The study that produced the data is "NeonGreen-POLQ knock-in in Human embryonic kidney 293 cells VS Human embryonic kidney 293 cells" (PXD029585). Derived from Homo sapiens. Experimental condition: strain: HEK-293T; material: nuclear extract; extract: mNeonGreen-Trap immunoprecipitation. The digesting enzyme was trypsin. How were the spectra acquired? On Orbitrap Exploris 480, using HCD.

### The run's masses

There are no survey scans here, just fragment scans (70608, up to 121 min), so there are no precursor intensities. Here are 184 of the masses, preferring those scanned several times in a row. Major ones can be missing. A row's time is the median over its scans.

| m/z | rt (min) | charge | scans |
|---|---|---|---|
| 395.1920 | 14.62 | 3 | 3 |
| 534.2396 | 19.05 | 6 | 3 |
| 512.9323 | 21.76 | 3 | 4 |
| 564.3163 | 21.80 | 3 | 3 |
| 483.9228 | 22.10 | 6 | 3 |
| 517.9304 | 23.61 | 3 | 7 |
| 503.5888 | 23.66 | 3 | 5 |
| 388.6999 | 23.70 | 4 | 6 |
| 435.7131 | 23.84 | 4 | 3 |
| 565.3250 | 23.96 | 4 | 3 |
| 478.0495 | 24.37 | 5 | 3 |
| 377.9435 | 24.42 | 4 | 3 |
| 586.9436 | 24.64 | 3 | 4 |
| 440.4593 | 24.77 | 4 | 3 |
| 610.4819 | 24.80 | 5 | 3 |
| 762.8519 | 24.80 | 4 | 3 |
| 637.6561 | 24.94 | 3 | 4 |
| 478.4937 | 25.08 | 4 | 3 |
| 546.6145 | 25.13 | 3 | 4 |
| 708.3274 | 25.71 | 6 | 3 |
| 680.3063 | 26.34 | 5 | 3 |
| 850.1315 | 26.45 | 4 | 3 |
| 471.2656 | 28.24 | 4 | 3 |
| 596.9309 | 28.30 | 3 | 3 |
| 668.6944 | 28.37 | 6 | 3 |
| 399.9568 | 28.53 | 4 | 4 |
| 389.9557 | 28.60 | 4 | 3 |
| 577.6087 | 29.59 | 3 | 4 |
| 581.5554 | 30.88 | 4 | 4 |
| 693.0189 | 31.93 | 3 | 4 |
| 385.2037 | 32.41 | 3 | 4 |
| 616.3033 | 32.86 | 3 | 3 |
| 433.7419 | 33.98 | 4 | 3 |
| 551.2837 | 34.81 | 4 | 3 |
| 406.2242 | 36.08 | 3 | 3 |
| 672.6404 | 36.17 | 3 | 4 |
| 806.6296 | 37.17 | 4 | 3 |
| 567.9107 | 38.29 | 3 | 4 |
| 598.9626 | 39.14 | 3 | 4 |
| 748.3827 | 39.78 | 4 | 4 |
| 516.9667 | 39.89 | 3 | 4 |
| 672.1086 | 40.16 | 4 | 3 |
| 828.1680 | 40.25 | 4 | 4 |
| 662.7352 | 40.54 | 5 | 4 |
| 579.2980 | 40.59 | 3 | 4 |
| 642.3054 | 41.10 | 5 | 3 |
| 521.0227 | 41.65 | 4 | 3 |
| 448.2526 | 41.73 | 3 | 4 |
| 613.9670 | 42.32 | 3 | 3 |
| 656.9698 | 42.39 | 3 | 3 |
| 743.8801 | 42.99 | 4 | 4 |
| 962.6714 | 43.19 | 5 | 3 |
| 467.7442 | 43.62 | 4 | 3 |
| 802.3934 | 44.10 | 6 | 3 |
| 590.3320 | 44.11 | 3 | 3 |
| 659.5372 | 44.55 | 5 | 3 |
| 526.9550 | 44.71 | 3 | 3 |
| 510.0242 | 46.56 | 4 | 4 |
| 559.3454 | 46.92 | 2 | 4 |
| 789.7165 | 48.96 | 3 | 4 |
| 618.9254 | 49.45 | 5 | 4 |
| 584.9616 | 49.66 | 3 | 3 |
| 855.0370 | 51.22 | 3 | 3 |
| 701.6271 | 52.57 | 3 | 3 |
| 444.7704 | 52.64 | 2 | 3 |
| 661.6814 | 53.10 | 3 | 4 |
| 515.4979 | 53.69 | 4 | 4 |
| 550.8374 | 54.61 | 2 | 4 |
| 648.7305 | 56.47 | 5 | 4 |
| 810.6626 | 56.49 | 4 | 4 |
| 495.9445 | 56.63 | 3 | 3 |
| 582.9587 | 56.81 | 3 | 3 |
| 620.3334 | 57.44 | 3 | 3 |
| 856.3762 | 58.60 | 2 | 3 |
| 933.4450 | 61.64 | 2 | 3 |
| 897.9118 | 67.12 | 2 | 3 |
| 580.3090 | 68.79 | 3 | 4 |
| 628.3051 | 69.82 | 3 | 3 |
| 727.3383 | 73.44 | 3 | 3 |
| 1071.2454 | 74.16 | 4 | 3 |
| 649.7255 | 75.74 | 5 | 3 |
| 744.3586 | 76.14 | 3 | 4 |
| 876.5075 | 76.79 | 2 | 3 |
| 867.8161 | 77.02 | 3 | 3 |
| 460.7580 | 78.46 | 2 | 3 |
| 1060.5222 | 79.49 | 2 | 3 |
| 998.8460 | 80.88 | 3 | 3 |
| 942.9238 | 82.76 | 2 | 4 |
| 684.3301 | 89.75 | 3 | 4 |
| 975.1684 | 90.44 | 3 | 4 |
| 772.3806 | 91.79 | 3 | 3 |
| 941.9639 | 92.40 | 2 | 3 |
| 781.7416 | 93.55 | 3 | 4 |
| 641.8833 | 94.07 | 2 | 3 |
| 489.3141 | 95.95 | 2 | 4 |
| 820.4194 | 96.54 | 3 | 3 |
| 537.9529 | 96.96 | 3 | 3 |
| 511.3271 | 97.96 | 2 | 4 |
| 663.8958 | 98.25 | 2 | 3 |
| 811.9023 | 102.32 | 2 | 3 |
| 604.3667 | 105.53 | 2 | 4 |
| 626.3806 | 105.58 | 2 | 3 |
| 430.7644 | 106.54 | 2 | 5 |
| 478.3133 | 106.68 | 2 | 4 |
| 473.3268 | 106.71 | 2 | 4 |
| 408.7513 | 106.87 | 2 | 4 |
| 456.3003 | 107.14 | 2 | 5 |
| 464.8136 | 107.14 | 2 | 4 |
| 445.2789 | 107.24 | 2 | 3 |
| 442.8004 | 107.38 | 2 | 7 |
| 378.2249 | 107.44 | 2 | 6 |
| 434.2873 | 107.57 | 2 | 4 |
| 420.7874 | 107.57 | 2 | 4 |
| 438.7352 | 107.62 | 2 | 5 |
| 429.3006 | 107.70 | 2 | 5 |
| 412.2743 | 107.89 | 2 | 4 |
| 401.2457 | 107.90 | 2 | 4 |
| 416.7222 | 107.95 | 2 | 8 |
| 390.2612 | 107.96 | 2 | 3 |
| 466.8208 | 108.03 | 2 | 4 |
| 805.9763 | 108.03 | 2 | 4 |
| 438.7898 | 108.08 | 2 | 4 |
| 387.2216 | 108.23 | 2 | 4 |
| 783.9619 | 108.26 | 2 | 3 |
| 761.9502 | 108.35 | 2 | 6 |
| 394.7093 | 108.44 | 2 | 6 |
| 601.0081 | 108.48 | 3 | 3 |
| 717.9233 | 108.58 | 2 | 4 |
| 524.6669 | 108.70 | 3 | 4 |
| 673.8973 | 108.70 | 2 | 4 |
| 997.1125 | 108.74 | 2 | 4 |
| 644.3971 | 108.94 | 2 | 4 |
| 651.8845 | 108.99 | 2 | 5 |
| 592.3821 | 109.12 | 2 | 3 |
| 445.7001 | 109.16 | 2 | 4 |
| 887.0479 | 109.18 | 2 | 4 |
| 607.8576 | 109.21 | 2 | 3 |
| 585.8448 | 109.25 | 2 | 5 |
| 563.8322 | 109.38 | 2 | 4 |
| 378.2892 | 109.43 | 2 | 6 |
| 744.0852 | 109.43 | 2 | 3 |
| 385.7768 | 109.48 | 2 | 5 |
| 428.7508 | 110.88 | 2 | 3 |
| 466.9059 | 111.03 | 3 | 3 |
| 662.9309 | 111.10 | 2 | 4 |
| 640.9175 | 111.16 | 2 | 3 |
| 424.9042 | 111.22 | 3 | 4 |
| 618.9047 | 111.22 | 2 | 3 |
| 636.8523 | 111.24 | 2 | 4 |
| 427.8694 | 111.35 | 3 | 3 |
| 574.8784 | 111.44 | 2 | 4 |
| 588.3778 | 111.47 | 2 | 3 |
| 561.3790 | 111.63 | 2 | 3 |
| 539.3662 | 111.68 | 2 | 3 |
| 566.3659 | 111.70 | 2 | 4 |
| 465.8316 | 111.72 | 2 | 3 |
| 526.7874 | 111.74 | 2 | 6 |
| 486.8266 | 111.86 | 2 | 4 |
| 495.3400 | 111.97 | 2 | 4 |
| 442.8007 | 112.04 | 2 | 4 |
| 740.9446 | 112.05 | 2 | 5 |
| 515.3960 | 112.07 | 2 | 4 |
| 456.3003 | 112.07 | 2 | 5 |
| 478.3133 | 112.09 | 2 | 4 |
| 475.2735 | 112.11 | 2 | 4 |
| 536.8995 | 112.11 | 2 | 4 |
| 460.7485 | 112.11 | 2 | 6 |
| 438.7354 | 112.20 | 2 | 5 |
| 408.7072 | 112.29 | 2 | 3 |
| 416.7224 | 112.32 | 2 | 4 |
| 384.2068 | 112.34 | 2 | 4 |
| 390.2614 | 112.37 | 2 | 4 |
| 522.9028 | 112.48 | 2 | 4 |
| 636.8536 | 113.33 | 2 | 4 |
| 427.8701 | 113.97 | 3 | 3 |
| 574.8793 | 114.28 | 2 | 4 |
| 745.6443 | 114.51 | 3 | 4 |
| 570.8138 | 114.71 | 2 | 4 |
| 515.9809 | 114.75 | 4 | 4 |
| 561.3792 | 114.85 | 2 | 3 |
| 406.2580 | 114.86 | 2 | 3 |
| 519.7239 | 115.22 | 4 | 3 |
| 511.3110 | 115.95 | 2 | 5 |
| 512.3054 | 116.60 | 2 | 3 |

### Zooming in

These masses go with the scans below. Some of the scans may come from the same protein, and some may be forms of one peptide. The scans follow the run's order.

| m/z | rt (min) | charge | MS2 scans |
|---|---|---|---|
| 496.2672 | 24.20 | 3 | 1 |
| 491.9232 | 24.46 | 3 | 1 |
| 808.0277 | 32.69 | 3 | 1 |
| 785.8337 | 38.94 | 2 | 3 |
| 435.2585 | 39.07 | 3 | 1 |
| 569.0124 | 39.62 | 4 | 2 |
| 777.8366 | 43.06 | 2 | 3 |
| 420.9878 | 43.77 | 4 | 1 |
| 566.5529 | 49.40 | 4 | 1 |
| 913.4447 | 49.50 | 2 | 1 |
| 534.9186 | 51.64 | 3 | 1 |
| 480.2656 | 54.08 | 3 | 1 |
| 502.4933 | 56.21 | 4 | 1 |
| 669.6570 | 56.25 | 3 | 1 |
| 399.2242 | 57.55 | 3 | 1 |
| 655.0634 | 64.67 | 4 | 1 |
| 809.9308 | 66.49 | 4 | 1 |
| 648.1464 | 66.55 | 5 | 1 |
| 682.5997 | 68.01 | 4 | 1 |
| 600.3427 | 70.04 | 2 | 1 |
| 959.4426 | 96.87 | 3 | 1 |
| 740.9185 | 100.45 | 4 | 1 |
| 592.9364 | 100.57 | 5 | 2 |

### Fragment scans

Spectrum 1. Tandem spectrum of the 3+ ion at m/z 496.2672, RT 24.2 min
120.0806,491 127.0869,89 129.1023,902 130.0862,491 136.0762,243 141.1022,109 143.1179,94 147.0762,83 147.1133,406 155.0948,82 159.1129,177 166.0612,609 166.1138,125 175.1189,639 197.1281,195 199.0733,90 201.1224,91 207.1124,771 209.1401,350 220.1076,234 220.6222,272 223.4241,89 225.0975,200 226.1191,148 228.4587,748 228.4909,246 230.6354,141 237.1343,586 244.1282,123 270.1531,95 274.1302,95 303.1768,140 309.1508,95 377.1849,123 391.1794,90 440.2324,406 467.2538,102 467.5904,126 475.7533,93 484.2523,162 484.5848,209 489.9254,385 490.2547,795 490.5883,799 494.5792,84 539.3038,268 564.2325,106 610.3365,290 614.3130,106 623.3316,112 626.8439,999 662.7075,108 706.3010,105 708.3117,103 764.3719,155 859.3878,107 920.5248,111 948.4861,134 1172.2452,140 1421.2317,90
Assigned peaks: 175.1189: y1; 303.1768: y2; 440.2324: y3; 220.6222: y3 2+; 539.3038: y4; 270.1531: y4 2+; 610.3365: y5; 626.8439: y11 2+; 467.2538: y12 3+; 764.3719: b7; 948.4861: b9; 207.1124: a2; 490.2547: p-H2O 3+; 490.5883: p-NH3 3+; 201.1224: int SL; 209.1401: int VH-CO; 237.1343: int VH; 120.0806: imm(F); 467.5904: y12 3+ isotope
Best match: SFTQRGSLAVHQR, 99%

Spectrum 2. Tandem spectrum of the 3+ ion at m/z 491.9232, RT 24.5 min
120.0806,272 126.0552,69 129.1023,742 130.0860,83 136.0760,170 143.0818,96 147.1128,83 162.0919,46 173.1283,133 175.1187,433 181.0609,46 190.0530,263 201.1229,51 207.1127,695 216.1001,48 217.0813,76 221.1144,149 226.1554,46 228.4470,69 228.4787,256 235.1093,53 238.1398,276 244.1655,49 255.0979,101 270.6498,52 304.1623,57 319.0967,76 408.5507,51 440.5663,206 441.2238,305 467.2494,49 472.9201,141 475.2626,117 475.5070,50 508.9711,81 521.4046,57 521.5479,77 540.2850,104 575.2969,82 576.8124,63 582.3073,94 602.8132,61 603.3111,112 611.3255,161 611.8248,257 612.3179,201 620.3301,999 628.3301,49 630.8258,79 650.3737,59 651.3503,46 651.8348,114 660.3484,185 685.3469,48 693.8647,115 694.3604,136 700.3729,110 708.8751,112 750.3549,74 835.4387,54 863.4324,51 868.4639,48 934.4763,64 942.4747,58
Assigned peaks: 175.1187: y1; 304.1623: y2; 441.2238: y3; 221.1144: y3 2+; 540.2850: y4; 270.6498: y4 2+; 611.3255: y5; 868.4639: y8; 576.8124: y10 2+; 620.3301: y11 2+; 693.8647: y12 2+; 235.1093: b2; 750.3549: b7; 863.4324: b8; 934.4763: b9; 611.8248: y11-NH3 2+; 685.3469: y12-NH3 2+; 207.1127: a2; 835.4387: a8; 173.1283: int SL-CO; 201.1229: int SL; 216.1001: int SQ; 120.0806: imm(F); 694.3604: y12 2+ isotope
Best match: SFSQRGSLAVHER, 99%

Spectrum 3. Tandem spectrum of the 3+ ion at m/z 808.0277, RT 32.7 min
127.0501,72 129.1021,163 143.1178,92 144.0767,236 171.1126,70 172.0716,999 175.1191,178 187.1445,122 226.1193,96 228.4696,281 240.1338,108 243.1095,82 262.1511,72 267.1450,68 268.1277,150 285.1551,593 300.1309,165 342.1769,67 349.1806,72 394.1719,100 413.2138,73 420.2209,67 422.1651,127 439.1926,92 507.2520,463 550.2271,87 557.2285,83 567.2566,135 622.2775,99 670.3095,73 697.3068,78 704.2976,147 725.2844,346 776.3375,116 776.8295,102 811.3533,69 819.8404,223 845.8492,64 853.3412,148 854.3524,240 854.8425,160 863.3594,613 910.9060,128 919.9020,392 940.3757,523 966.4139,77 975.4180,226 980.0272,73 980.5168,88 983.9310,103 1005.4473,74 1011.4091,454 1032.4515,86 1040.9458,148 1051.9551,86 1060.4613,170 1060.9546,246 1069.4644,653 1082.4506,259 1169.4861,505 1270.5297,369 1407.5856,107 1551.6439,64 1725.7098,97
Assigned peaks: 175.1191: y1; 262.1511: y2; 349.1806: y3; 420.2209: y4; 507.2520: y5; 622.2775: y6; 725.2844: y7; 853.3412: y8; 940.3757: y9; 1011.4091: y10; 1082.4506: y11; 1169.4861: y12; 1270.5297: y13; 1407.5856: y14; 704.2976: y14 2+; 1551.6439: y16; 819.8404: y17 2+; 1725.7098: y18; 863.3594: y18 2+; 919.9020: y19 2+; 983.9310: y20 2+; 1040.9458: y21 2+; 1069.4644: y22 2+; 172.0716: b2; 285.1551: b3; 342.1769: b4; 854.3524: y18-H2O 2+; 854.8425: y18-NH3 2+; 975.4180: y20-NH3 2+; 1060.4613: y22-H2O 2+; 1060.9546: y22-NH3 2+; 267.1450: b3-H2O; 268.1277: b3-NH3; 439.1926: b5-NH3; 567.2566: b6-NH3; 144.0767: a2; 143.1178: int GL-CO; 171.1126: int GL; 243.1095: int NQ; 300.1309: int GNQ; 413.2138: int LGNQ
Best match: NGLGNQLSSGSHTSAASQCDSASSR, 99%

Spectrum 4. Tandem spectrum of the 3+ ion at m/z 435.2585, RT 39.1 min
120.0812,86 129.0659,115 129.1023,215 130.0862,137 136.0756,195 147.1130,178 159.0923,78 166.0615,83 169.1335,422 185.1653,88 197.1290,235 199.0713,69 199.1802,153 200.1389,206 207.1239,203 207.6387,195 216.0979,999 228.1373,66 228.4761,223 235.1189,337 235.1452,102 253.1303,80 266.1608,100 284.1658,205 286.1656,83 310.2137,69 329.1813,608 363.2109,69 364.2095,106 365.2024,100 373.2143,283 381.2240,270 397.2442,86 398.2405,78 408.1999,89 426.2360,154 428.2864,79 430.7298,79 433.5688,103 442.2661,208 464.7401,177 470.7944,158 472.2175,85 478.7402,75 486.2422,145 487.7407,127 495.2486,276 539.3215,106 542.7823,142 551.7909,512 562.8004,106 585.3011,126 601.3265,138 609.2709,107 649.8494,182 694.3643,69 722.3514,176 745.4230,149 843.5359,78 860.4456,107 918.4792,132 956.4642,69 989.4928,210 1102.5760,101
Assigned peaks: 147.1130: y1; 428.2864: y4; 843.5359: y8; 470.7944: y9 2+; 129.1023: y1-H2O; 130.0862: y1-NH3; 200.1389: y2-H2O; 235.1452: a2; 136.0756: imm(Y)
Best match: VYTPSISKPLAK, 90%
Another precursor seems to contribute: TNIIPVIEDARHPHK (4+), giving 216.0979: b2; 329.1813: b3; 381.2240: y3; 442.2661: b4; 539.3215: b5; 745.4230: y6; 860.4456: y7; 989.4928: y8; 1102.5760: y9

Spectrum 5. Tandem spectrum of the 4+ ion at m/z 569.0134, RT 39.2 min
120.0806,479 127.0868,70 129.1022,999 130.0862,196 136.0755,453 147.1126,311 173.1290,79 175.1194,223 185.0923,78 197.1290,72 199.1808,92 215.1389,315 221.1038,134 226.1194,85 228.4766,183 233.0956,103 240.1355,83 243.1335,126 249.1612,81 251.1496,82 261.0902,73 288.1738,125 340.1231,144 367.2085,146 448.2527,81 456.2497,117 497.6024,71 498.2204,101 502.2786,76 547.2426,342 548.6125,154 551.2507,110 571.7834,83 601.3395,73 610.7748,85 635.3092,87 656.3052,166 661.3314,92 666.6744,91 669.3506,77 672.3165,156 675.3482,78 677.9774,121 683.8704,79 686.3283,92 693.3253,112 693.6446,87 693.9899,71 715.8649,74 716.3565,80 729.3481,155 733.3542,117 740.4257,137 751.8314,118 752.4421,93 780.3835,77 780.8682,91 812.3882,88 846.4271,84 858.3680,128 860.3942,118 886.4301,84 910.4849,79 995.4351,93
Assigned peaks: 175.1194: y1; 812.3882: y13 2+; 243.1335: b2; 502.2786: y4-CH4SO; 215.1389: a2
Best match: LEMEM[Oxidation]EAARHEHQVM[Oxidation]LMR, 20%; LEM[Oxidation]EMEAARHEHQVM[Oxidation]LMR, 15%; LEMEM[Oxidation]EAARHEHQVMLM[Oxidation]R, 10%; LEM[Oxidation]EMEAARHEHQVMLM[Oxidation]R, 10%
Too few site-determining ions to place the modification firmly.

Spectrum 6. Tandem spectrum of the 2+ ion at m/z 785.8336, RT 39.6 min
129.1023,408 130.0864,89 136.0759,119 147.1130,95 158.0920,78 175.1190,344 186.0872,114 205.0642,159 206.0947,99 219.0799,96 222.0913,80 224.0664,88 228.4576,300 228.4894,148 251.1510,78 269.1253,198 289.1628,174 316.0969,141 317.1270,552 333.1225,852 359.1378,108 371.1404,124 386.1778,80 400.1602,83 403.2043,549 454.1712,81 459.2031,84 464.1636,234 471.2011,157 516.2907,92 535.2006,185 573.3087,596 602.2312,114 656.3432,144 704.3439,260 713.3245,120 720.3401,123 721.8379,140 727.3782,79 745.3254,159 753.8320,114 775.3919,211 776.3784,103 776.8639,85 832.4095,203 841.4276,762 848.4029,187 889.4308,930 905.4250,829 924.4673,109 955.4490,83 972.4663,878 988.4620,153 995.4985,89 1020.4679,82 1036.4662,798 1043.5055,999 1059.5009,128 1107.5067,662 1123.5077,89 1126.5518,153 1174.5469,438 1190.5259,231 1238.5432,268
Assigned peaks: 175.1190: y1; 289.1628: y2; 403.2043: y3; 516.2907: y4; 573.3087: y5; 704.3439: y6; 775.3919: y7; 832.4095: y8; 889.4308: y9; 1036.4662: y10; 1107.5067: y11; 1238.5432: y12; 205.0642: b2; 333.1225: b3; 464.1636: b4; 535.2006: b5; 158.0920: y1-NH3; 386.1778: y3-NH3; 972.4663: y10-CH4SO; 1043.5055: y11-CH4SO; 1174.5469: y12-CH4SO; 269.1253: b3-CH4SO; 316.0969: b3-NH3; 471.2011: b5-CH4SO; 753.8320: p-CH4SO 2+; 186.0872: int GQ; 219.0799: int AM[Oxidation]; 317.1270: int GQM
Best match: M[Oxidation]GQMAM[Oxidation]GGAMGINNR, 85%; M[Oxidation]GQMAMGGAM[Oxidation]GINNR, 10%
Too few site-determining ions to place the modification firmly.

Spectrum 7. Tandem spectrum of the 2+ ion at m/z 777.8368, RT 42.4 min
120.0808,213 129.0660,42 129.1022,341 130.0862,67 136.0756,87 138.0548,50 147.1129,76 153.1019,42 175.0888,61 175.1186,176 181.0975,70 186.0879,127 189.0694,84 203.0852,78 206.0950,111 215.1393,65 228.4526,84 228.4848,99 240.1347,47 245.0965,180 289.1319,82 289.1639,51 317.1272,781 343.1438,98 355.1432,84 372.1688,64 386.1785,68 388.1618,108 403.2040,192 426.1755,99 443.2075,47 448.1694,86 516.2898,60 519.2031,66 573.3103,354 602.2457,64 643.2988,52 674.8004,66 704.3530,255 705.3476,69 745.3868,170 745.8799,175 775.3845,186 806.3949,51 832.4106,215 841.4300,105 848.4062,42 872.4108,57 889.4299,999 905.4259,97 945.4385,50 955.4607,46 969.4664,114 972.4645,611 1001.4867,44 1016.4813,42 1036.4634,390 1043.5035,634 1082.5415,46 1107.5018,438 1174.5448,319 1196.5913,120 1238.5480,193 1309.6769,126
Against scan 6, this peptide measures about 15.99 Da lighter. Shared peaks include scan 6's y5, y6, y7, y8, y9, y10, y11 and y12. Moved by the same mass: scan 6's b2 to 189.0694, b3 to 317.1272, b4 to 448.1694, b5 to 519.2031.
Assigned peaks: 175.1186: y1; 289.1639: y2; 403.2040: y3; 516.2898: y4; 573.3103: y5; 704.3530: y6; 775.3845: y7; 832.4106: y8; 889.4299: y9; 1036.4634: y10; 1107.5018: y11; 1238.5480: y12; 189.0694: b2; 317.1272: b3; 448.1694: b4; 519.2031: b5; 386.1785: y3-NH3; 872.4108: y9-NH3; 972.4645: y10-CH4SO; 1043.5035: y11-CH4SO; 1174.5448: y12-CH4SO; 602.2457: b6-CH4SO; 289.1319: a3; 129.0660: int GA; 175.0888: int MA-CO; 186.0879: int GQ; 203.0852: int MA; 388.1618: int GQMA
Best match: MGQMAM[Oxidation]GGAMGINNR, 99%

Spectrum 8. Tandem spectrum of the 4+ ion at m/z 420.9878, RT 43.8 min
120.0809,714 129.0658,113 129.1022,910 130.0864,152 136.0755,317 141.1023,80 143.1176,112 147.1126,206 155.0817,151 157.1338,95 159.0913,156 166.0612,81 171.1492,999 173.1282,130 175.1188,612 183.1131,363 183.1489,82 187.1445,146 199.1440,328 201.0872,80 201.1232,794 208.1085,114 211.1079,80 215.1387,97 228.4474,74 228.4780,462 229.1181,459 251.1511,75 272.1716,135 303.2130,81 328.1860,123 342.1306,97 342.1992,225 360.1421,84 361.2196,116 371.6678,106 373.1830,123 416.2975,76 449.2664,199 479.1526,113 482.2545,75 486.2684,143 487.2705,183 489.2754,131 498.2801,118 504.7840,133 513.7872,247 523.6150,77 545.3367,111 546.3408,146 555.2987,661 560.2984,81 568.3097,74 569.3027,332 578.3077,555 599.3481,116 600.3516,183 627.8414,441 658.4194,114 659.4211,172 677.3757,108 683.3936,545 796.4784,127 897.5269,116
Assigned peaks: 175.1188: y1; 361.2196: y3; 498.2801: y4; 555.2987: y5; 683.3936: y6; 342.1992: y6 2+; 796.4784: y7; 897.5269: y8; 449.2664: y8 2+; 513.7872: y9 2+; 578.3077: y10 2+; 627.8414: y11 2+; 677.3757: y12 2+; 199.1440: b2; 328.1860: b3; 504.7840: y9-H2O 2+; 569.3027: y10-H2O 2+; 171.1492: a2; 187.1445: int TI-CO; 201.1232: int VE-CO; 211.1079: int VE-H2O; 215.1387: int TI; 229.1181: int VE; 342.1306: int EET-H2O; 360.1421: int EET
Best match: VVEVVEETIKGHSVR, 99%

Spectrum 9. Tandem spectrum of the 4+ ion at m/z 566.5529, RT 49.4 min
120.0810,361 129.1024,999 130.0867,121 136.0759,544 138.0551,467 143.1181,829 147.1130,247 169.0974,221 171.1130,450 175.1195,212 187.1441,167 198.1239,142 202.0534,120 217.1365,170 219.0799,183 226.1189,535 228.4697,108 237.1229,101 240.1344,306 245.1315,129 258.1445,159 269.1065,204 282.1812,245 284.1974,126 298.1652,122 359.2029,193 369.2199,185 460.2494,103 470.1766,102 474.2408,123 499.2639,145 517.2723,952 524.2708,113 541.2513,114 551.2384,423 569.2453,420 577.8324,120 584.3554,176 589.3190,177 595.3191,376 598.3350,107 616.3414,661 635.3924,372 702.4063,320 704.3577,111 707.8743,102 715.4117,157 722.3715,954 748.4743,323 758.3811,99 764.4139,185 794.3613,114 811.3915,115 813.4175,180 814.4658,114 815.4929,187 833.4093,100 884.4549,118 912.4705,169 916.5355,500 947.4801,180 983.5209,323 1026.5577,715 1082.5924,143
Assigned peaks: 147.1130: y1; 524.2708: y4; 722.3715: y6; 947.4801: y8; 474.2408: y8 2+; 269.1065: b2; 470.1766: b4; 569.2453: b5; 794.3613: b7; 129.1024: y1-H2O; 130.0867: y1-NH3; 258.1445: y2-H2O; 704.3577: y6-H2O; 833.4093: y7-NH3; 551.2384: b5-H2O; 541.2513: a5; 282.1812: int PAL; 120.0810: imm(F)
Best match: HMNSVPQKPALIPQPTFTEK, 90%
Another precursor seems to contribute: AVLMEKPDVVVGTPSR (3+), giving 171.1130: b2; 175.1195: y1; 284.1974: b3; 359.2029: y3; 460.2494: y4; 517.2723: y5; 616.3414: y6; 715.4117: y7; 884.4549: b8; 983.5209: b9; 1026.5577: y10; 1082.5924: b10

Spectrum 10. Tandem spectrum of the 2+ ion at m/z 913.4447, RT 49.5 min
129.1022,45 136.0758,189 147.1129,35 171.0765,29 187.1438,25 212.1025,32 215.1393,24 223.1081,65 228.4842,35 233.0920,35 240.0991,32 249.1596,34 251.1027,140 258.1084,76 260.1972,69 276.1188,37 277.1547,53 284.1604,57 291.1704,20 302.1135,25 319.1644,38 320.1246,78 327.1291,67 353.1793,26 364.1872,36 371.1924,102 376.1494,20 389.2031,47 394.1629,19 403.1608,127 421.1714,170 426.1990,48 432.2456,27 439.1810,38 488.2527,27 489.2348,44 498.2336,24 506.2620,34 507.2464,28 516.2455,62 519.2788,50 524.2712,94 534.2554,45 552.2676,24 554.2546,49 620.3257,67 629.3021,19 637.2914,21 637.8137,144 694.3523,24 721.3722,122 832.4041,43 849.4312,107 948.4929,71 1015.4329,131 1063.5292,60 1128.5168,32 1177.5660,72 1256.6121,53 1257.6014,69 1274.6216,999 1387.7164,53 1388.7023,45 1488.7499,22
Assigned peaks: 147.1129: y1; 260.1972: y2; 432.2456: y4; 519.2788: y5; 620.3257: y6; 721.3722: y7; 849.4312: y8; 948.4929: y9; 1063.5292: y10; 1177.5660: y11; 1274.6216: y12; 637.8137: y12 2+; 1387.7164: y13; 694.3523: y13 2+; 1488.7499: y14; 251.1027: b2; 439.1810: b4; 552.2676: b5; 129.1022: y1-H2O; 832.4041: y8-NH3; 1256.6121: y12-H2O; 1257.6014: y12-NH3; 629.3021: y12-NH3 2+; 233.0920: b2-H2O; 320.1246: b3-H2O; 421.1714: b4-H2O; 534.2554: b5-H2O; 223.1081: a2; 524.2712: a5; 187.1438: int TL-CO; 212.1025: int PN; 215.1393: int TL; 258.1084: int SST-H2O; 276.1188: int SST; 327.1291: int PND; 389.2031: int SSTL; 426.1990: int PNDV; 554.2546: int PNDVQ; 136.0758: imm(Y)
Best match: YSSTLPNDVQTTSGDLK, 99%

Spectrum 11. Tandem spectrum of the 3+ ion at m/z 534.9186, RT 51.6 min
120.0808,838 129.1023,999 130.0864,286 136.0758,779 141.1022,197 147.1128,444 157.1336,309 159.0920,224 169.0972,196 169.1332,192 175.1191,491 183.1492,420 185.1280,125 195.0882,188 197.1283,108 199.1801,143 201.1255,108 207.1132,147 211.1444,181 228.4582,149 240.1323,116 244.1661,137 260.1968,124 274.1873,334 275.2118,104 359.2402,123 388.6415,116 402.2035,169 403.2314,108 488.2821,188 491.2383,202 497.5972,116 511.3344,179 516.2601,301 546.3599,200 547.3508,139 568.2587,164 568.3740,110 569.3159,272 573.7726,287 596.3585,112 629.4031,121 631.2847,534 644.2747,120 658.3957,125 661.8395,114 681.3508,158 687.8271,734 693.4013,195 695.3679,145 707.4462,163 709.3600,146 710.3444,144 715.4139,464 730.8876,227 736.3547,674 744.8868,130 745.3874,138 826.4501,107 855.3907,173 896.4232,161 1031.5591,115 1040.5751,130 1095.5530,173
Assigned peaks: 175.1191: y1; 274.1873: y2; 403.2314: y3; 402.2035: y6 2+; 516.2601: y8 2+; 573.7726: y9 2+; 631.2847: y10 2+; 687.8271: y11 2+; 736.3547: y12 2+; 491.2383: y12 3+
Best match: MPLDDLDREDEVR, 99%

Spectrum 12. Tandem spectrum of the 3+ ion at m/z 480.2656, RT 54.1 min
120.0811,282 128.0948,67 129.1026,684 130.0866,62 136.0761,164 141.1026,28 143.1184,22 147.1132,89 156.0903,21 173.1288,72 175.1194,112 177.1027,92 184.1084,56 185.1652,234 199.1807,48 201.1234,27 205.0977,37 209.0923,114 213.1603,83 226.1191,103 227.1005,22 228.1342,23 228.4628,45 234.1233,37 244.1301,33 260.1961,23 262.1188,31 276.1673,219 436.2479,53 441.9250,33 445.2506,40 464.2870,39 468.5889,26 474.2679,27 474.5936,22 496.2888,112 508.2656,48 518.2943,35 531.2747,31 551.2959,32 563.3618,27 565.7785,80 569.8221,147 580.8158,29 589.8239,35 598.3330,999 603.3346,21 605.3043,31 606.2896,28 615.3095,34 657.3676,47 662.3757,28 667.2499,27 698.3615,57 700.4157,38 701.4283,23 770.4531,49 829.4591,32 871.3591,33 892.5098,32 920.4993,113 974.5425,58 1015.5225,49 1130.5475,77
Assigned peaks: 175.1194: y1; 276.1673: y2; 518.2943: y4; 496.2888: y8 2+; 569.8221: y9 2+; 598.3330: y10 2+; 662.3757: y11 2+; 441.9250: y11 3+; 244.1301: b2; 657.3676: y5-NH3; 770.4531: y6-NH3; 974.5425: y8-NH3; 589.8239: y10-NH3 2+; 226.1191: b2-H2O; 227.1005: b2-NH3; 474.5936: p-NH3 3+; 177.1027: int GF-CO; 205.0977: int GF; 262.1188: int GFG; 120.0811: imm(F)
Best match: DKGFGFIRLETR, 99%
Another precursor seems to contribute: VLVDGEEHVGFLK (3+), giving 147.1132: y1; 213.1603: b2; 260.1961: y2; 464.2870: y4; 700.4157: y6; 829.4591: y7; 1015.5225: y9; 1130.5475: y10

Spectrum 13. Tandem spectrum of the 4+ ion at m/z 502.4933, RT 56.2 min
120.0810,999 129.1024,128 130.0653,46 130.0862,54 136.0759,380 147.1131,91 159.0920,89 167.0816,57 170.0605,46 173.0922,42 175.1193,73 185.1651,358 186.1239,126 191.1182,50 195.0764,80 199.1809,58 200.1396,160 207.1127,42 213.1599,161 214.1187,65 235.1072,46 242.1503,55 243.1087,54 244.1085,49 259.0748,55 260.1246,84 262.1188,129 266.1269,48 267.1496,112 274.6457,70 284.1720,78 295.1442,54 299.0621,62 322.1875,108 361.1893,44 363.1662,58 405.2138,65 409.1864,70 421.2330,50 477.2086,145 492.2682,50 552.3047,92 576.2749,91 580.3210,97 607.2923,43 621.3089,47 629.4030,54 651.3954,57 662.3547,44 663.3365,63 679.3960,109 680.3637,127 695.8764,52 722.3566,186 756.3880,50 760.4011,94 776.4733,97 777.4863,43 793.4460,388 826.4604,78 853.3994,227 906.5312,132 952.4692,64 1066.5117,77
Assigned peaks: 147.1131: y1; 284.1720: y2; 421.2330: y3; 492.2682: y4; 621.3089: y5; 722.3566: y6; 853.3994: y7; 952.4692: y8; 1066.5117: y9; 607.2923: y10 2+; 235.1072: b2; 363.1662: b3; 477.2086: b4; 576.2749: b5; 129.1024: y1-H2O; 130.0862: y1-NH3; 207.1127: a2; 186.1239: int NV-CO; 214.1187: int NV; 243.1087: int QN; 262.1188: int FN; 267.1496: int FF-CO; 295.1442: int FF; 361.1893: int FNV; 409.1864: int FFN; 120.0810: imm(F); 136.0759: imm(Y)
Best match: YAQNVAFFNVMTEAHHK, 99%

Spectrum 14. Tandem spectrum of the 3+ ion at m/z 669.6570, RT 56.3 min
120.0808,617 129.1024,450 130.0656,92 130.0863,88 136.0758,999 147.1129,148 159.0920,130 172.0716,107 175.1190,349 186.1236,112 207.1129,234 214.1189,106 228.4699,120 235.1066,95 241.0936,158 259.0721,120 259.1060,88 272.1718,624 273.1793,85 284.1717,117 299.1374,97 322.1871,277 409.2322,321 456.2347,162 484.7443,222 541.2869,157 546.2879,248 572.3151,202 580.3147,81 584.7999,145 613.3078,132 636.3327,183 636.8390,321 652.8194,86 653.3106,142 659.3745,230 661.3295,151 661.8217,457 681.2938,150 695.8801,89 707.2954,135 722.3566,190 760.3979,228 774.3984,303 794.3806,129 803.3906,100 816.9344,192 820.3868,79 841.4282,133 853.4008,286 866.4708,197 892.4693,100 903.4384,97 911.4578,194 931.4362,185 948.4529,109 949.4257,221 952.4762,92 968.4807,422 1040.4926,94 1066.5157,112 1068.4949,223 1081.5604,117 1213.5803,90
Same neutral mass as scan 13, in a different charge state and at about the same time. The peaks in common include scan 13's b2, y1, y2, y6, y7, y8 and y9.
Assigned peaks: 147.1129: y1; 284.1717: y2; 722.3566: y6; 853.4008: y7; 952.4762: y8; 1066.5157: y9; 1213.5803: y10; 235.1066: b2; 794.3806: b7; 129.1024: y1-H2O; 130.0863: y1-NH3; 207.1129: a2; 120.0808: imm(F); 136.0758: imm(Y)
Best match: YAQNVAFFNVMTEAHHK, 99%

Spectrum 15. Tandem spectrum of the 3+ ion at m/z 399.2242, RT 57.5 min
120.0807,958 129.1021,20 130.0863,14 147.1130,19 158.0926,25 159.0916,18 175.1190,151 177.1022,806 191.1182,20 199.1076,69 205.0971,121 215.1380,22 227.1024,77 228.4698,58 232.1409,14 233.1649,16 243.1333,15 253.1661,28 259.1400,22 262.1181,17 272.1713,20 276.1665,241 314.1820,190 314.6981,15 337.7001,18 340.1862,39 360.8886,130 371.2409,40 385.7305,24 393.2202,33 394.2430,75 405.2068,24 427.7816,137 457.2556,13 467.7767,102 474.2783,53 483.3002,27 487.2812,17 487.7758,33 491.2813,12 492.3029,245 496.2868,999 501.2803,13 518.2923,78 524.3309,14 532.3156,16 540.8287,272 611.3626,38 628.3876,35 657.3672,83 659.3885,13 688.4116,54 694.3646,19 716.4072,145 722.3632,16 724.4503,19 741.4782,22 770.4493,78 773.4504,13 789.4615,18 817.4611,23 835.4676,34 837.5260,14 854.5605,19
Against scan 12, the neutral mass is about 243.12 Da lighter. Recurring here: that scan's y1, y2, y4 and y8 2+.
Assigned peaks: 175.1190: y1; 276.1665: y2; 405.2068: y3; 518.2923: y4; 337.7001: y5 2+; 394.2430: y6 2+; 467.7767: y7 2+; 496.2868: y8 2+; 205.0971: b2; 262.1181: b3; 158.0926: y1-NH3; 259.1400: y2-NH3; 657.3672: y5-NH3; 770.4493: y6-NH3; 385.7305: y6-NH3 2+; 487.2812: y8-H2O 2+; 487.7758: y8-NH3 2+; 773.4504: b7-H2O; 177.1022: a2; 393.2202: p-H2O 3+; 215.1380: int LE-CO; 243.1333: int LE; 474.2783: int GFIR; 120.0807: imm(F)
Best match: GFGFIRLETR, 99%

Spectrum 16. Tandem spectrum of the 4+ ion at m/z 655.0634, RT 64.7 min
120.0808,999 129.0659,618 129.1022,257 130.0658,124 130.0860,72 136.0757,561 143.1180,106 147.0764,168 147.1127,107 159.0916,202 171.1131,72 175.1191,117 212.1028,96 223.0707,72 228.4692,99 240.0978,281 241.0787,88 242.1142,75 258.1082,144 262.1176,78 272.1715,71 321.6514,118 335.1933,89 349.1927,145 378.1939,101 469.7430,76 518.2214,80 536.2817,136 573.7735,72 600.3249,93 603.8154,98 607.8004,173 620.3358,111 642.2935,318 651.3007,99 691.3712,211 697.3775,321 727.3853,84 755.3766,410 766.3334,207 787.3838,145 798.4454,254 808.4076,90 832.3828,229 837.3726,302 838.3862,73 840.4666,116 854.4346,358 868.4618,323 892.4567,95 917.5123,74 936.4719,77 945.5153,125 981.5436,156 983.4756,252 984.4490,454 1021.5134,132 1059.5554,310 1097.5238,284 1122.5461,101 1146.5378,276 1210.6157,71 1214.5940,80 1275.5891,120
Assigned peaks: 147.1127: y1; 620.3358: y4; 691.3712: y5; 854.4346: y6; 983.4756: y7; 1146.5378: y8; 573.7735: y8 2+; 1275.5891: y9; 832.3828: y13 2+; 787.3838: y19 3+; 258.1082: b2; 755.3766: b6; 378.1939: b6 2+; 129.1022: y1-H2O; 130.0860: y1-NH3; 240.0978: b2-H2O; 241.0787: b2-NH3; 808.4076: b7-H2O; 936.4719: b8-H2O; 727.3853: a6; 242.1142: int PGS; 518.2214: int PGSFE; 600.3249: int PRFAQ; 697.3775: int PPRFAQ; 120.0808: imm(F); 136.0757: imm(Y); 159.0916: imm(W)
Best match: EQPPRFAQPGSFEYEYAMRWK, 99%
Another precursor seems to contribute: RNENQLIIFADDTYPR (3+), giving 175.1191: y1; 272.1715: y2; 536.2817: y4; 642.2935: b5; 766.3334: y6; 837.3726: y7; 868.4618: b7; 981.5436: b8; 1097.5238: y9; 1210.6157: y10

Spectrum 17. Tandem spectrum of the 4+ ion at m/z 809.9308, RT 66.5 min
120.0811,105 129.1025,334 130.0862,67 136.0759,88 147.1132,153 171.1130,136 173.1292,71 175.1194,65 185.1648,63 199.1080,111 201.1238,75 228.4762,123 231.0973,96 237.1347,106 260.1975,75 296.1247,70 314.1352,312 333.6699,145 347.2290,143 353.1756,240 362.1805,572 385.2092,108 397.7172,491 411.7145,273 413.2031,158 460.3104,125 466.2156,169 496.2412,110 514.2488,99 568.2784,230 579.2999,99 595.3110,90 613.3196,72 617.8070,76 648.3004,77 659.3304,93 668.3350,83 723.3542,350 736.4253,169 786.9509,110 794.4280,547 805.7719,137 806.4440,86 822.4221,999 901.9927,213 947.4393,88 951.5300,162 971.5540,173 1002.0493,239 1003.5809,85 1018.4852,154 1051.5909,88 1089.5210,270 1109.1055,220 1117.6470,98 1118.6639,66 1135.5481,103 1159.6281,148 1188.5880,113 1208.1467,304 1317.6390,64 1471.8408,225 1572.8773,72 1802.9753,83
Assigned peaks: 147.1132: y1; 260.1975: y2; 347.2290: y3; 460.3104: y4; 1117.6470: y10; 1471.8408: y13; 736.4253: y13 2+; 1572.8773: y14; 786.9509: y14 2+; 1802.9753: y16; 901.9927: y16 2+; 951.5300: y17 2+; 1002.0493: y18 2+; 1051.5909: y19 2+; 1109.1055: y20 2+; 1159.6281: y21 2+; 1208.1467: y22 2+; 805.7719: y22 3+; 466.2156: b4; 579.2999: b5; 333.6699: b6 2+; 723.3542: b7; 362.1805: b7 2+; 822.4221: b8; 411.7145: b8 2+; 1135.5481: b11; 568.2784: b11 2+; 617.8070: b12 2+; 668.3350: b13 2+; 129.1025: y1-H2O; 130.0862: y1-NH3; 353.1756: b7-H2O 2+; 659.3304: b13-H2O 2+; 794.4280: a8; 171.1130: int PT-CO; 173.1292: int LS-CO; 199.1080: int PT; 201.1238: int LS; 231.0973: int TE; 296.1247: int PTD-H2O; 314.1352: int PTD; 413.2031: int VPTD; 514.2488: int PTDVT; 613.3196: int PTDVTV
Best match: GRDHLSGVPTDVTVTETPEKNTESLILSLK, 99%
Another precursor seems to contribute: MATEVAADALGEEWK (2+), giving 648.3004: y5; 1018.4852: y9; 1089.5210: y10; 1188.5880: y11; 1317.6390: y12

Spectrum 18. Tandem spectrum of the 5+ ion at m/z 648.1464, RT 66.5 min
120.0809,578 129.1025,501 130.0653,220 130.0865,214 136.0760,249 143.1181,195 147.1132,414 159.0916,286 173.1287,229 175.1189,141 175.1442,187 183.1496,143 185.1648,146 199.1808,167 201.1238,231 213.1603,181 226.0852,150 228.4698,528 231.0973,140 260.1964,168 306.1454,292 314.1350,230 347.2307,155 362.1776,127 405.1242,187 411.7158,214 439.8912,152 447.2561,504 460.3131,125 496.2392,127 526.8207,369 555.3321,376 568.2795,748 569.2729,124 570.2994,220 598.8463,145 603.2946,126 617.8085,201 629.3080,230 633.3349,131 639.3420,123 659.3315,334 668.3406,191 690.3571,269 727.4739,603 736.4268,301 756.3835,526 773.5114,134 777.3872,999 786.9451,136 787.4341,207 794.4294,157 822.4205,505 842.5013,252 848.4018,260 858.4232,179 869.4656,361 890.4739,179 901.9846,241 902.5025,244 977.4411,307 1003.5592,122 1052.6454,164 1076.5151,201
Same neutral mass as scan 17, at another charge and at about the same time. Shared peaks include scan 17's b13 2+, y1, y2, y3, y4, y13 2+, y14 2+ and y16 2+.
Assigned peaks: 147.1132: y1; 260.1964: y2; 347.2307: y3; 460.3131: y4; 773.5114: y7; 736.4268: y13 2+; 786.9451: y14 2+; 901.9846: y16 2+; 362.1776: b7 2+; 822.4205: b8; 411.7158: b8 2+; 568.2795: b11 2+; 617.8085: b12 2+; 668.3406: b13 2+; 129.1025: y1-H2O; 130.0865: y1-NH3; 659.3315: b13-H2O 2+; 794.4294: a8; 314.1350: int PTD
Best match: GRDHLSGVPTDVTVTETPEKNTESLILSLK, 90%

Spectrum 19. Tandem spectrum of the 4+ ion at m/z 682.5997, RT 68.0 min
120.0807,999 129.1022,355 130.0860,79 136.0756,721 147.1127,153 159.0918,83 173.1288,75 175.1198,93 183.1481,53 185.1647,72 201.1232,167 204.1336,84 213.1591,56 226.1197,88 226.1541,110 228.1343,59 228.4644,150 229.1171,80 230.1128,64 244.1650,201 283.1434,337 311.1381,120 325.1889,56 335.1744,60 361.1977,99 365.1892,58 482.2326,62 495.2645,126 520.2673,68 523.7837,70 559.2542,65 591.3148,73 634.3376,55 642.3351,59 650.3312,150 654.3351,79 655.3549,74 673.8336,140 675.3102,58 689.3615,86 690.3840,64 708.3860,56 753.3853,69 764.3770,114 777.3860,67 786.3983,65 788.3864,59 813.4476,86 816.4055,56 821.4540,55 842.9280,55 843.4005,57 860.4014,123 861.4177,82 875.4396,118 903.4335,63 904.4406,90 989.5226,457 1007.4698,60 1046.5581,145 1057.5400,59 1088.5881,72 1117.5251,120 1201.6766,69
Assigned peaks: 147.1127: y1; 204.1336: y2; 335.1744: y3; 650.3312: y6; 764.3770: y7; 989.5226: y9; 495.2645: y9 2+; 1088.5881: y10; 1201.6766: y11; 311.1381: b2; 860.4014: b7; 1007.4698: b8; 129.1022: y1-H2O; 130.0860: y1-NH3; 875.4396: y8-NH3; 861.4177: b14-NH3 2+; 283.1434: a2; 185.1647: int VL-CO; 213.1591: int VL; 226.1541: int PK; 228.1343: int QV; 655.3549: int PKNPAF; 120.0807: imm(F); 136.0756: imm(Y)
Best match: FYVAHNQFYEQVLVPKNPAFMGK, 99%

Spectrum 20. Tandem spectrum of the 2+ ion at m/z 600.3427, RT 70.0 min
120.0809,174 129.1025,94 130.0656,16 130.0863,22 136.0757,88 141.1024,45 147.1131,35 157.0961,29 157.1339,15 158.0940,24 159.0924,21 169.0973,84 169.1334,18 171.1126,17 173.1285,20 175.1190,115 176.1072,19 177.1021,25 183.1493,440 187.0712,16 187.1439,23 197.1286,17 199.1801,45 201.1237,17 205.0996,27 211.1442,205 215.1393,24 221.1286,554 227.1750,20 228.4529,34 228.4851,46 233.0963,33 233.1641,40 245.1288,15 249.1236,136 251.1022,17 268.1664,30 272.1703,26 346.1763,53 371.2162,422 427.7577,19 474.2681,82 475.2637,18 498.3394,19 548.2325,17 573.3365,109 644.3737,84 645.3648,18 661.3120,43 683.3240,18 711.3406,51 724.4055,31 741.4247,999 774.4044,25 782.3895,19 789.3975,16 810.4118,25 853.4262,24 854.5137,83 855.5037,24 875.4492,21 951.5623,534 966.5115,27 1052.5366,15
Assigned peaks: 175.1190: y1; 474.2681: y4; 573.3365: y5; 644.3737: y6; 741.4247: y7; 371.2162: y7 2+; 854.5137: y8; 427.7577: y8 2+; 951.5623: y9; 249.1236: b2; 346.1763: b3; 158.0940: y1-NH3; 724.4055: y7-NH3; 221.1286: a2; 129.1025: int VG-CO; 141.1024: int PA-CO; 157.0961: int VG; 169.0973: int PA; 171.1126: int AV; 183.1493: int PL-CO; 211.1442: int PL; 245.1288: int FP; 268.1664: int PAV; 120.0809: imm(F)
Best match: TFPLPAVGLER, 99%

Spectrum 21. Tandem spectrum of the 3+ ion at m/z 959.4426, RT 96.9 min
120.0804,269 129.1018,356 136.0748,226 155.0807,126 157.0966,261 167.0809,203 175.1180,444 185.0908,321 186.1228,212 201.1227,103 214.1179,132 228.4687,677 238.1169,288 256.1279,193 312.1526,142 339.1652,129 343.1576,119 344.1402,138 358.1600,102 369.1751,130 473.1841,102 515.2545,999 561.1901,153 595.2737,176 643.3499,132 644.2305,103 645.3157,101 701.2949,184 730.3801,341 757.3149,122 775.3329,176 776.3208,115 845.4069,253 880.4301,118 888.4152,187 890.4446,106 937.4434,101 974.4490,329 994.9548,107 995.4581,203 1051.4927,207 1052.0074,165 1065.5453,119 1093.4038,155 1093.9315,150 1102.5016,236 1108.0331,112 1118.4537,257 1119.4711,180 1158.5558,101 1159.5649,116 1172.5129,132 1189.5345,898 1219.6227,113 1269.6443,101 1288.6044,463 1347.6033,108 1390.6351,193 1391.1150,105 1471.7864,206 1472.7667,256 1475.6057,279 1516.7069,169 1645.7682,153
Assigned peaks: 175.1180: y1; 515.2545: y4; 643.3499: y5; 730.3801: y6; 845.4069: y7; 974.4490: y8; 1102.5016: y9; 1189.5345: y10; 595.2737: y10 2+; 1288.6044: y11; 1516.7069: y13; 1645.7682: y14; 937.4434: y16 2+; 994.9548: y17 2+; 1051.4927: y18 2+; 1108.0331: y19 2+; 1158.5558: y20 2+; 185.0908: b2; 256.1279: b3; 343.1576: b4; 561.1901: b6; 775.3329: b8; 888.4152: b9; 1118.4537: b11; 1475.6057: b14; 1172.5129: y10-NH3; 167.0809: b2-H2O; 238.1169: b3-H2O; 644.2305: b7-H2O; 757.3149: b8-H2O; 157.0966: a2; 358.1600: int DIE; 473.1841: int DDIE; 995.4581: y17 2+ isotope
Best match: PSASCDTLLDDIEDIVSQEDSKPQDR, 99%

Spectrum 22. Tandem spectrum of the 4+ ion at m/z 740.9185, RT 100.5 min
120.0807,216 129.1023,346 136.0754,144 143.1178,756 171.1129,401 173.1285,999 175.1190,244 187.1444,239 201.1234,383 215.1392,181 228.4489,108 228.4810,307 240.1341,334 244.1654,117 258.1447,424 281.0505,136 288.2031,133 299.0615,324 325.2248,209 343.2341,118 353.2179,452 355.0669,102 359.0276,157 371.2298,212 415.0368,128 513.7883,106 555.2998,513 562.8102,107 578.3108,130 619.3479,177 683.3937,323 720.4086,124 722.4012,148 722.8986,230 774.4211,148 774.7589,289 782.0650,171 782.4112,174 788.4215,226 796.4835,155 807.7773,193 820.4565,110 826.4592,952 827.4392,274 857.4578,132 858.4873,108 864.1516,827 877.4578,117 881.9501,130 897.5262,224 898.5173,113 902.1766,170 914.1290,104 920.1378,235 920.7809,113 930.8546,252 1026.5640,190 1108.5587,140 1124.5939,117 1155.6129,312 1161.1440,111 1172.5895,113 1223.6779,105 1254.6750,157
Against scan 8, this peptide measures about 1279.72 Da heavier. The peaks in common include that scan's y1, y5, y6, y7, y8, y9 2+ and y10 2+.
Assigned peaks: 175.1190: y1; 555.2998: y5; 683.3937: y6; 796.4835: y7; 897.5262: y8; 1026.5640: y9; 513.7883: y9 2+; 1155.6129: y10; 578.3108: y10 2+; 1254.6750: y11; 1161.1440: y20 2+; 774.4211: y20 3+; 826.4592: y22 3+; 864.1516: y23 3+; 930.8546: y25 3+; 171.1129: b2; 258.1447: b3; 371.2298: b4; 240.1341: b3-H2O; 353.2179: b4-H2O; 1223.6779: b23-NH3 2+; 143.1178: a2; 343.2341: a4; 173.1285: int LS-CO; 187.1444: int TI-CO; 201.1234: int LS; 215.1392: int TI; 774.7589: y20 3+ isotope
Best match: GLSIIGVQQIDRVVEVVEETIKGHSVR, 99%

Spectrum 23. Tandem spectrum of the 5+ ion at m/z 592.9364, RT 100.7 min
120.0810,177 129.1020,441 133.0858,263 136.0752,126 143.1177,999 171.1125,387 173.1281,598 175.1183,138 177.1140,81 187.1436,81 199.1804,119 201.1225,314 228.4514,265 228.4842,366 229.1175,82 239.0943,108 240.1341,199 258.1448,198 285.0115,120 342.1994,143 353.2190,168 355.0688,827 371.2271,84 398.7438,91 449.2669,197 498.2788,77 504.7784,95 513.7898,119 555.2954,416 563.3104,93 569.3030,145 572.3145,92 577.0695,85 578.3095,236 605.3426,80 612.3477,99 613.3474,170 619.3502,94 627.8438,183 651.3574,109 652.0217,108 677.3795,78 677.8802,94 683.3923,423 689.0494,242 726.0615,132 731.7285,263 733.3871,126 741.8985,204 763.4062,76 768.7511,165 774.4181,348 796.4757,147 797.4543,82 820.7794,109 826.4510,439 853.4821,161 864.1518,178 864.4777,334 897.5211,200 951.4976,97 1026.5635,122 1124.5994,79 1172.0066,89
Same neutral mass as scan 22, at another charge and at about the same time. Recurring here: that scan's y7, y8, y9, y9 2+, y10 2+, y20 3+, y22 3+ and y23 3+.
Assigned peaks: 175.1183: y1; 498.2788: y4; 555.2954: y5; 683.3923: y6; 342.1994: y6 2+; 796.4757: y7; 398.7438: y7 2+; 897.5211: y8; 449.2669: y8 2+; 1026.5635: y9; 513.7898: y9 2+; 578.3095: y10 2+; 627.8438: y11 2+; 677.3795: y12 2+; 741.8985: y13 2+; 651.3574: y17 3+; 689.0494: y18 3+; 731.7285: y19 3+; 774.4181: y20 3+; 826.4510: y22 3+; 864.1518: y23 3+; 171.1125: b2; 258.1448: b3; 371.2271: b4; 504.7784: y9-H2O 2+; 569.3030: y10-H2O 2+; 733.3871: y13-NH3 2+; 240.1341: b3-H2O; 353.2190: b4-H2O; 143.1177: a2; 173.1281: int LS-CO; 201.1225: int LS; 229.1175: int ID; 677.8802: y12 2+ isotope
Best match: GLSIIGVQQIDRVVEVVEETIKGHSVR, 99%

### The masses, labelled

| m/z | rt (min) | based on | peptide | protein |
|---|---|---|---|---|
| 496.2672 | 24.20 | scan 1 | SFTQRGSLAVHQR | ZNF32 |
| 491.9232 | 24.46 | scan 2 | SFSQRGSLAVHER | ZNF32 |
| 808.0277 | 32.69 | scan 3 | NGLGNQLSSGSHTSAASQCDSASSR | CDKAL1 |
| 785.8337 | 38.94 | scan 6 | M[Oxidation]GQMAM[Oxidation]GGAMGINNR (site uncertain) | NONO |
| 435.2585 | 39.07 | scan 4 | VYTPSISKPLAK | CDKAL1 |
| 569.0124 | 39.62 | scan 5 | LEMEM[Oxidation]EAARHEHQVM[Oxidation]LMR (only a guess) | NONO, if the peptide is right |
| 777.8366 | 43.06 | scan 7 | MGQMAM[Oxidation]GGAMGINNR | NONO |
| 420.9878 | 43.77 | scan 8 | VVEVVEETIKGHSVR | CDKAL1 |
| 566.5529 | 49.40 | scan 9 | HMNSVPQKPALIPQPTFTEK | NUP107 |
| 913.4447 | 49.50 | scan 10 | YSSTLPNDVQTTSGDLK | MTNAP1 |
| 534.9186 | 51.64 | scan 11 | MPLDDLDREDEVR | NUP107 |
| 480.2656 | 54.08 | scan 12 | DKGFGFIRLETR | NONO |
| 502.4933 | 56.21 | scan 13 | YAQNVAFFNVMTEAHHK | ZNF32 |
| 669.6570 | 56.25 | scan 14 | YAQNVAFFNVMTEAHHK | ZNF32 |
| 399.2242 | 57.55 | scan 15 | GFGFIRLETR | NONO |
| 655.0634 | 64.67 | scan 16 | EQPPRFAQPGSFEYEYAMRWK | NONO |
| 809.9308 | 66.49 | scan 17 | GRDHLSGVPTDVTVTETPEKNTESLILSLK | MTNAP1 |
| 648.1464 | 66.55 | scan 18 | GRDHLSGVPTDVTVTETPEKNTESLILSLK | MTNAP1 |
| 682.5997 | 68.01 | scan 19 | FYVAHNQFYEQVLVPKNPAFMGK | CDKAL1 |
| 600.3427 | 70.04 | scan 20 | TFPLPAVGLER | MTNAP1 |
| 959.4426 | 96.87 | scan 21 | PSASCDTLLDDIEDIVSQEDSKPQDR | CDKAL1 |
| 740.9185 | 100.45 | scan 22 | GLSIIGVQQIDRVVEVVEETIKGHSVR | CDKAL1 |
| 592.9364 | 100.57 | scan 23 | GLSIIGVQQIDRVVEVVEETIKGHSVR | CDKAL1 |

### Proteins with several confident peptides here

- Scans 1, 2, 13 and 14: 3 peptides of Zinc finger protein 32 (ZNF32, P17041). These scans cover residues 16-32, 141-153 and 253-265 of its 273 residues.
- Scans 3, 4, 8, 19, 21, 22 and 23: 6 peptides of Threonylcarbamoyladenosine tRNA methylthiotransferase (CDKAL1, Q5VV42). These scans cover residues 2-27, 151-177, 451-473, 497-508 and 520-544 of its 579 residues.
- Scans 6, 7, 12, 15 and 16: 4 peptides of Non-POU domain-containing octamer-binding protein (NONO, Q15233). These scans cover residues 108-119, 252-272 and 384-398 of its 471 residues. Scan 5 may belong here too.
- Scans 9 and 11: 2 peptides of Nuclear pore complex protein Nup107 (NUP107, P57740). These scans cover residues 333-345 and 766-785 of its 925 residues.
- Scans 10, 17, 18 and 20: 3 peptides of Mitochondrial nucleoid-associated protein 1 (MTNAP1, Q9BSJ5). These scans cover residues 92-102, 189-205 and 254-283 of its 609 residues.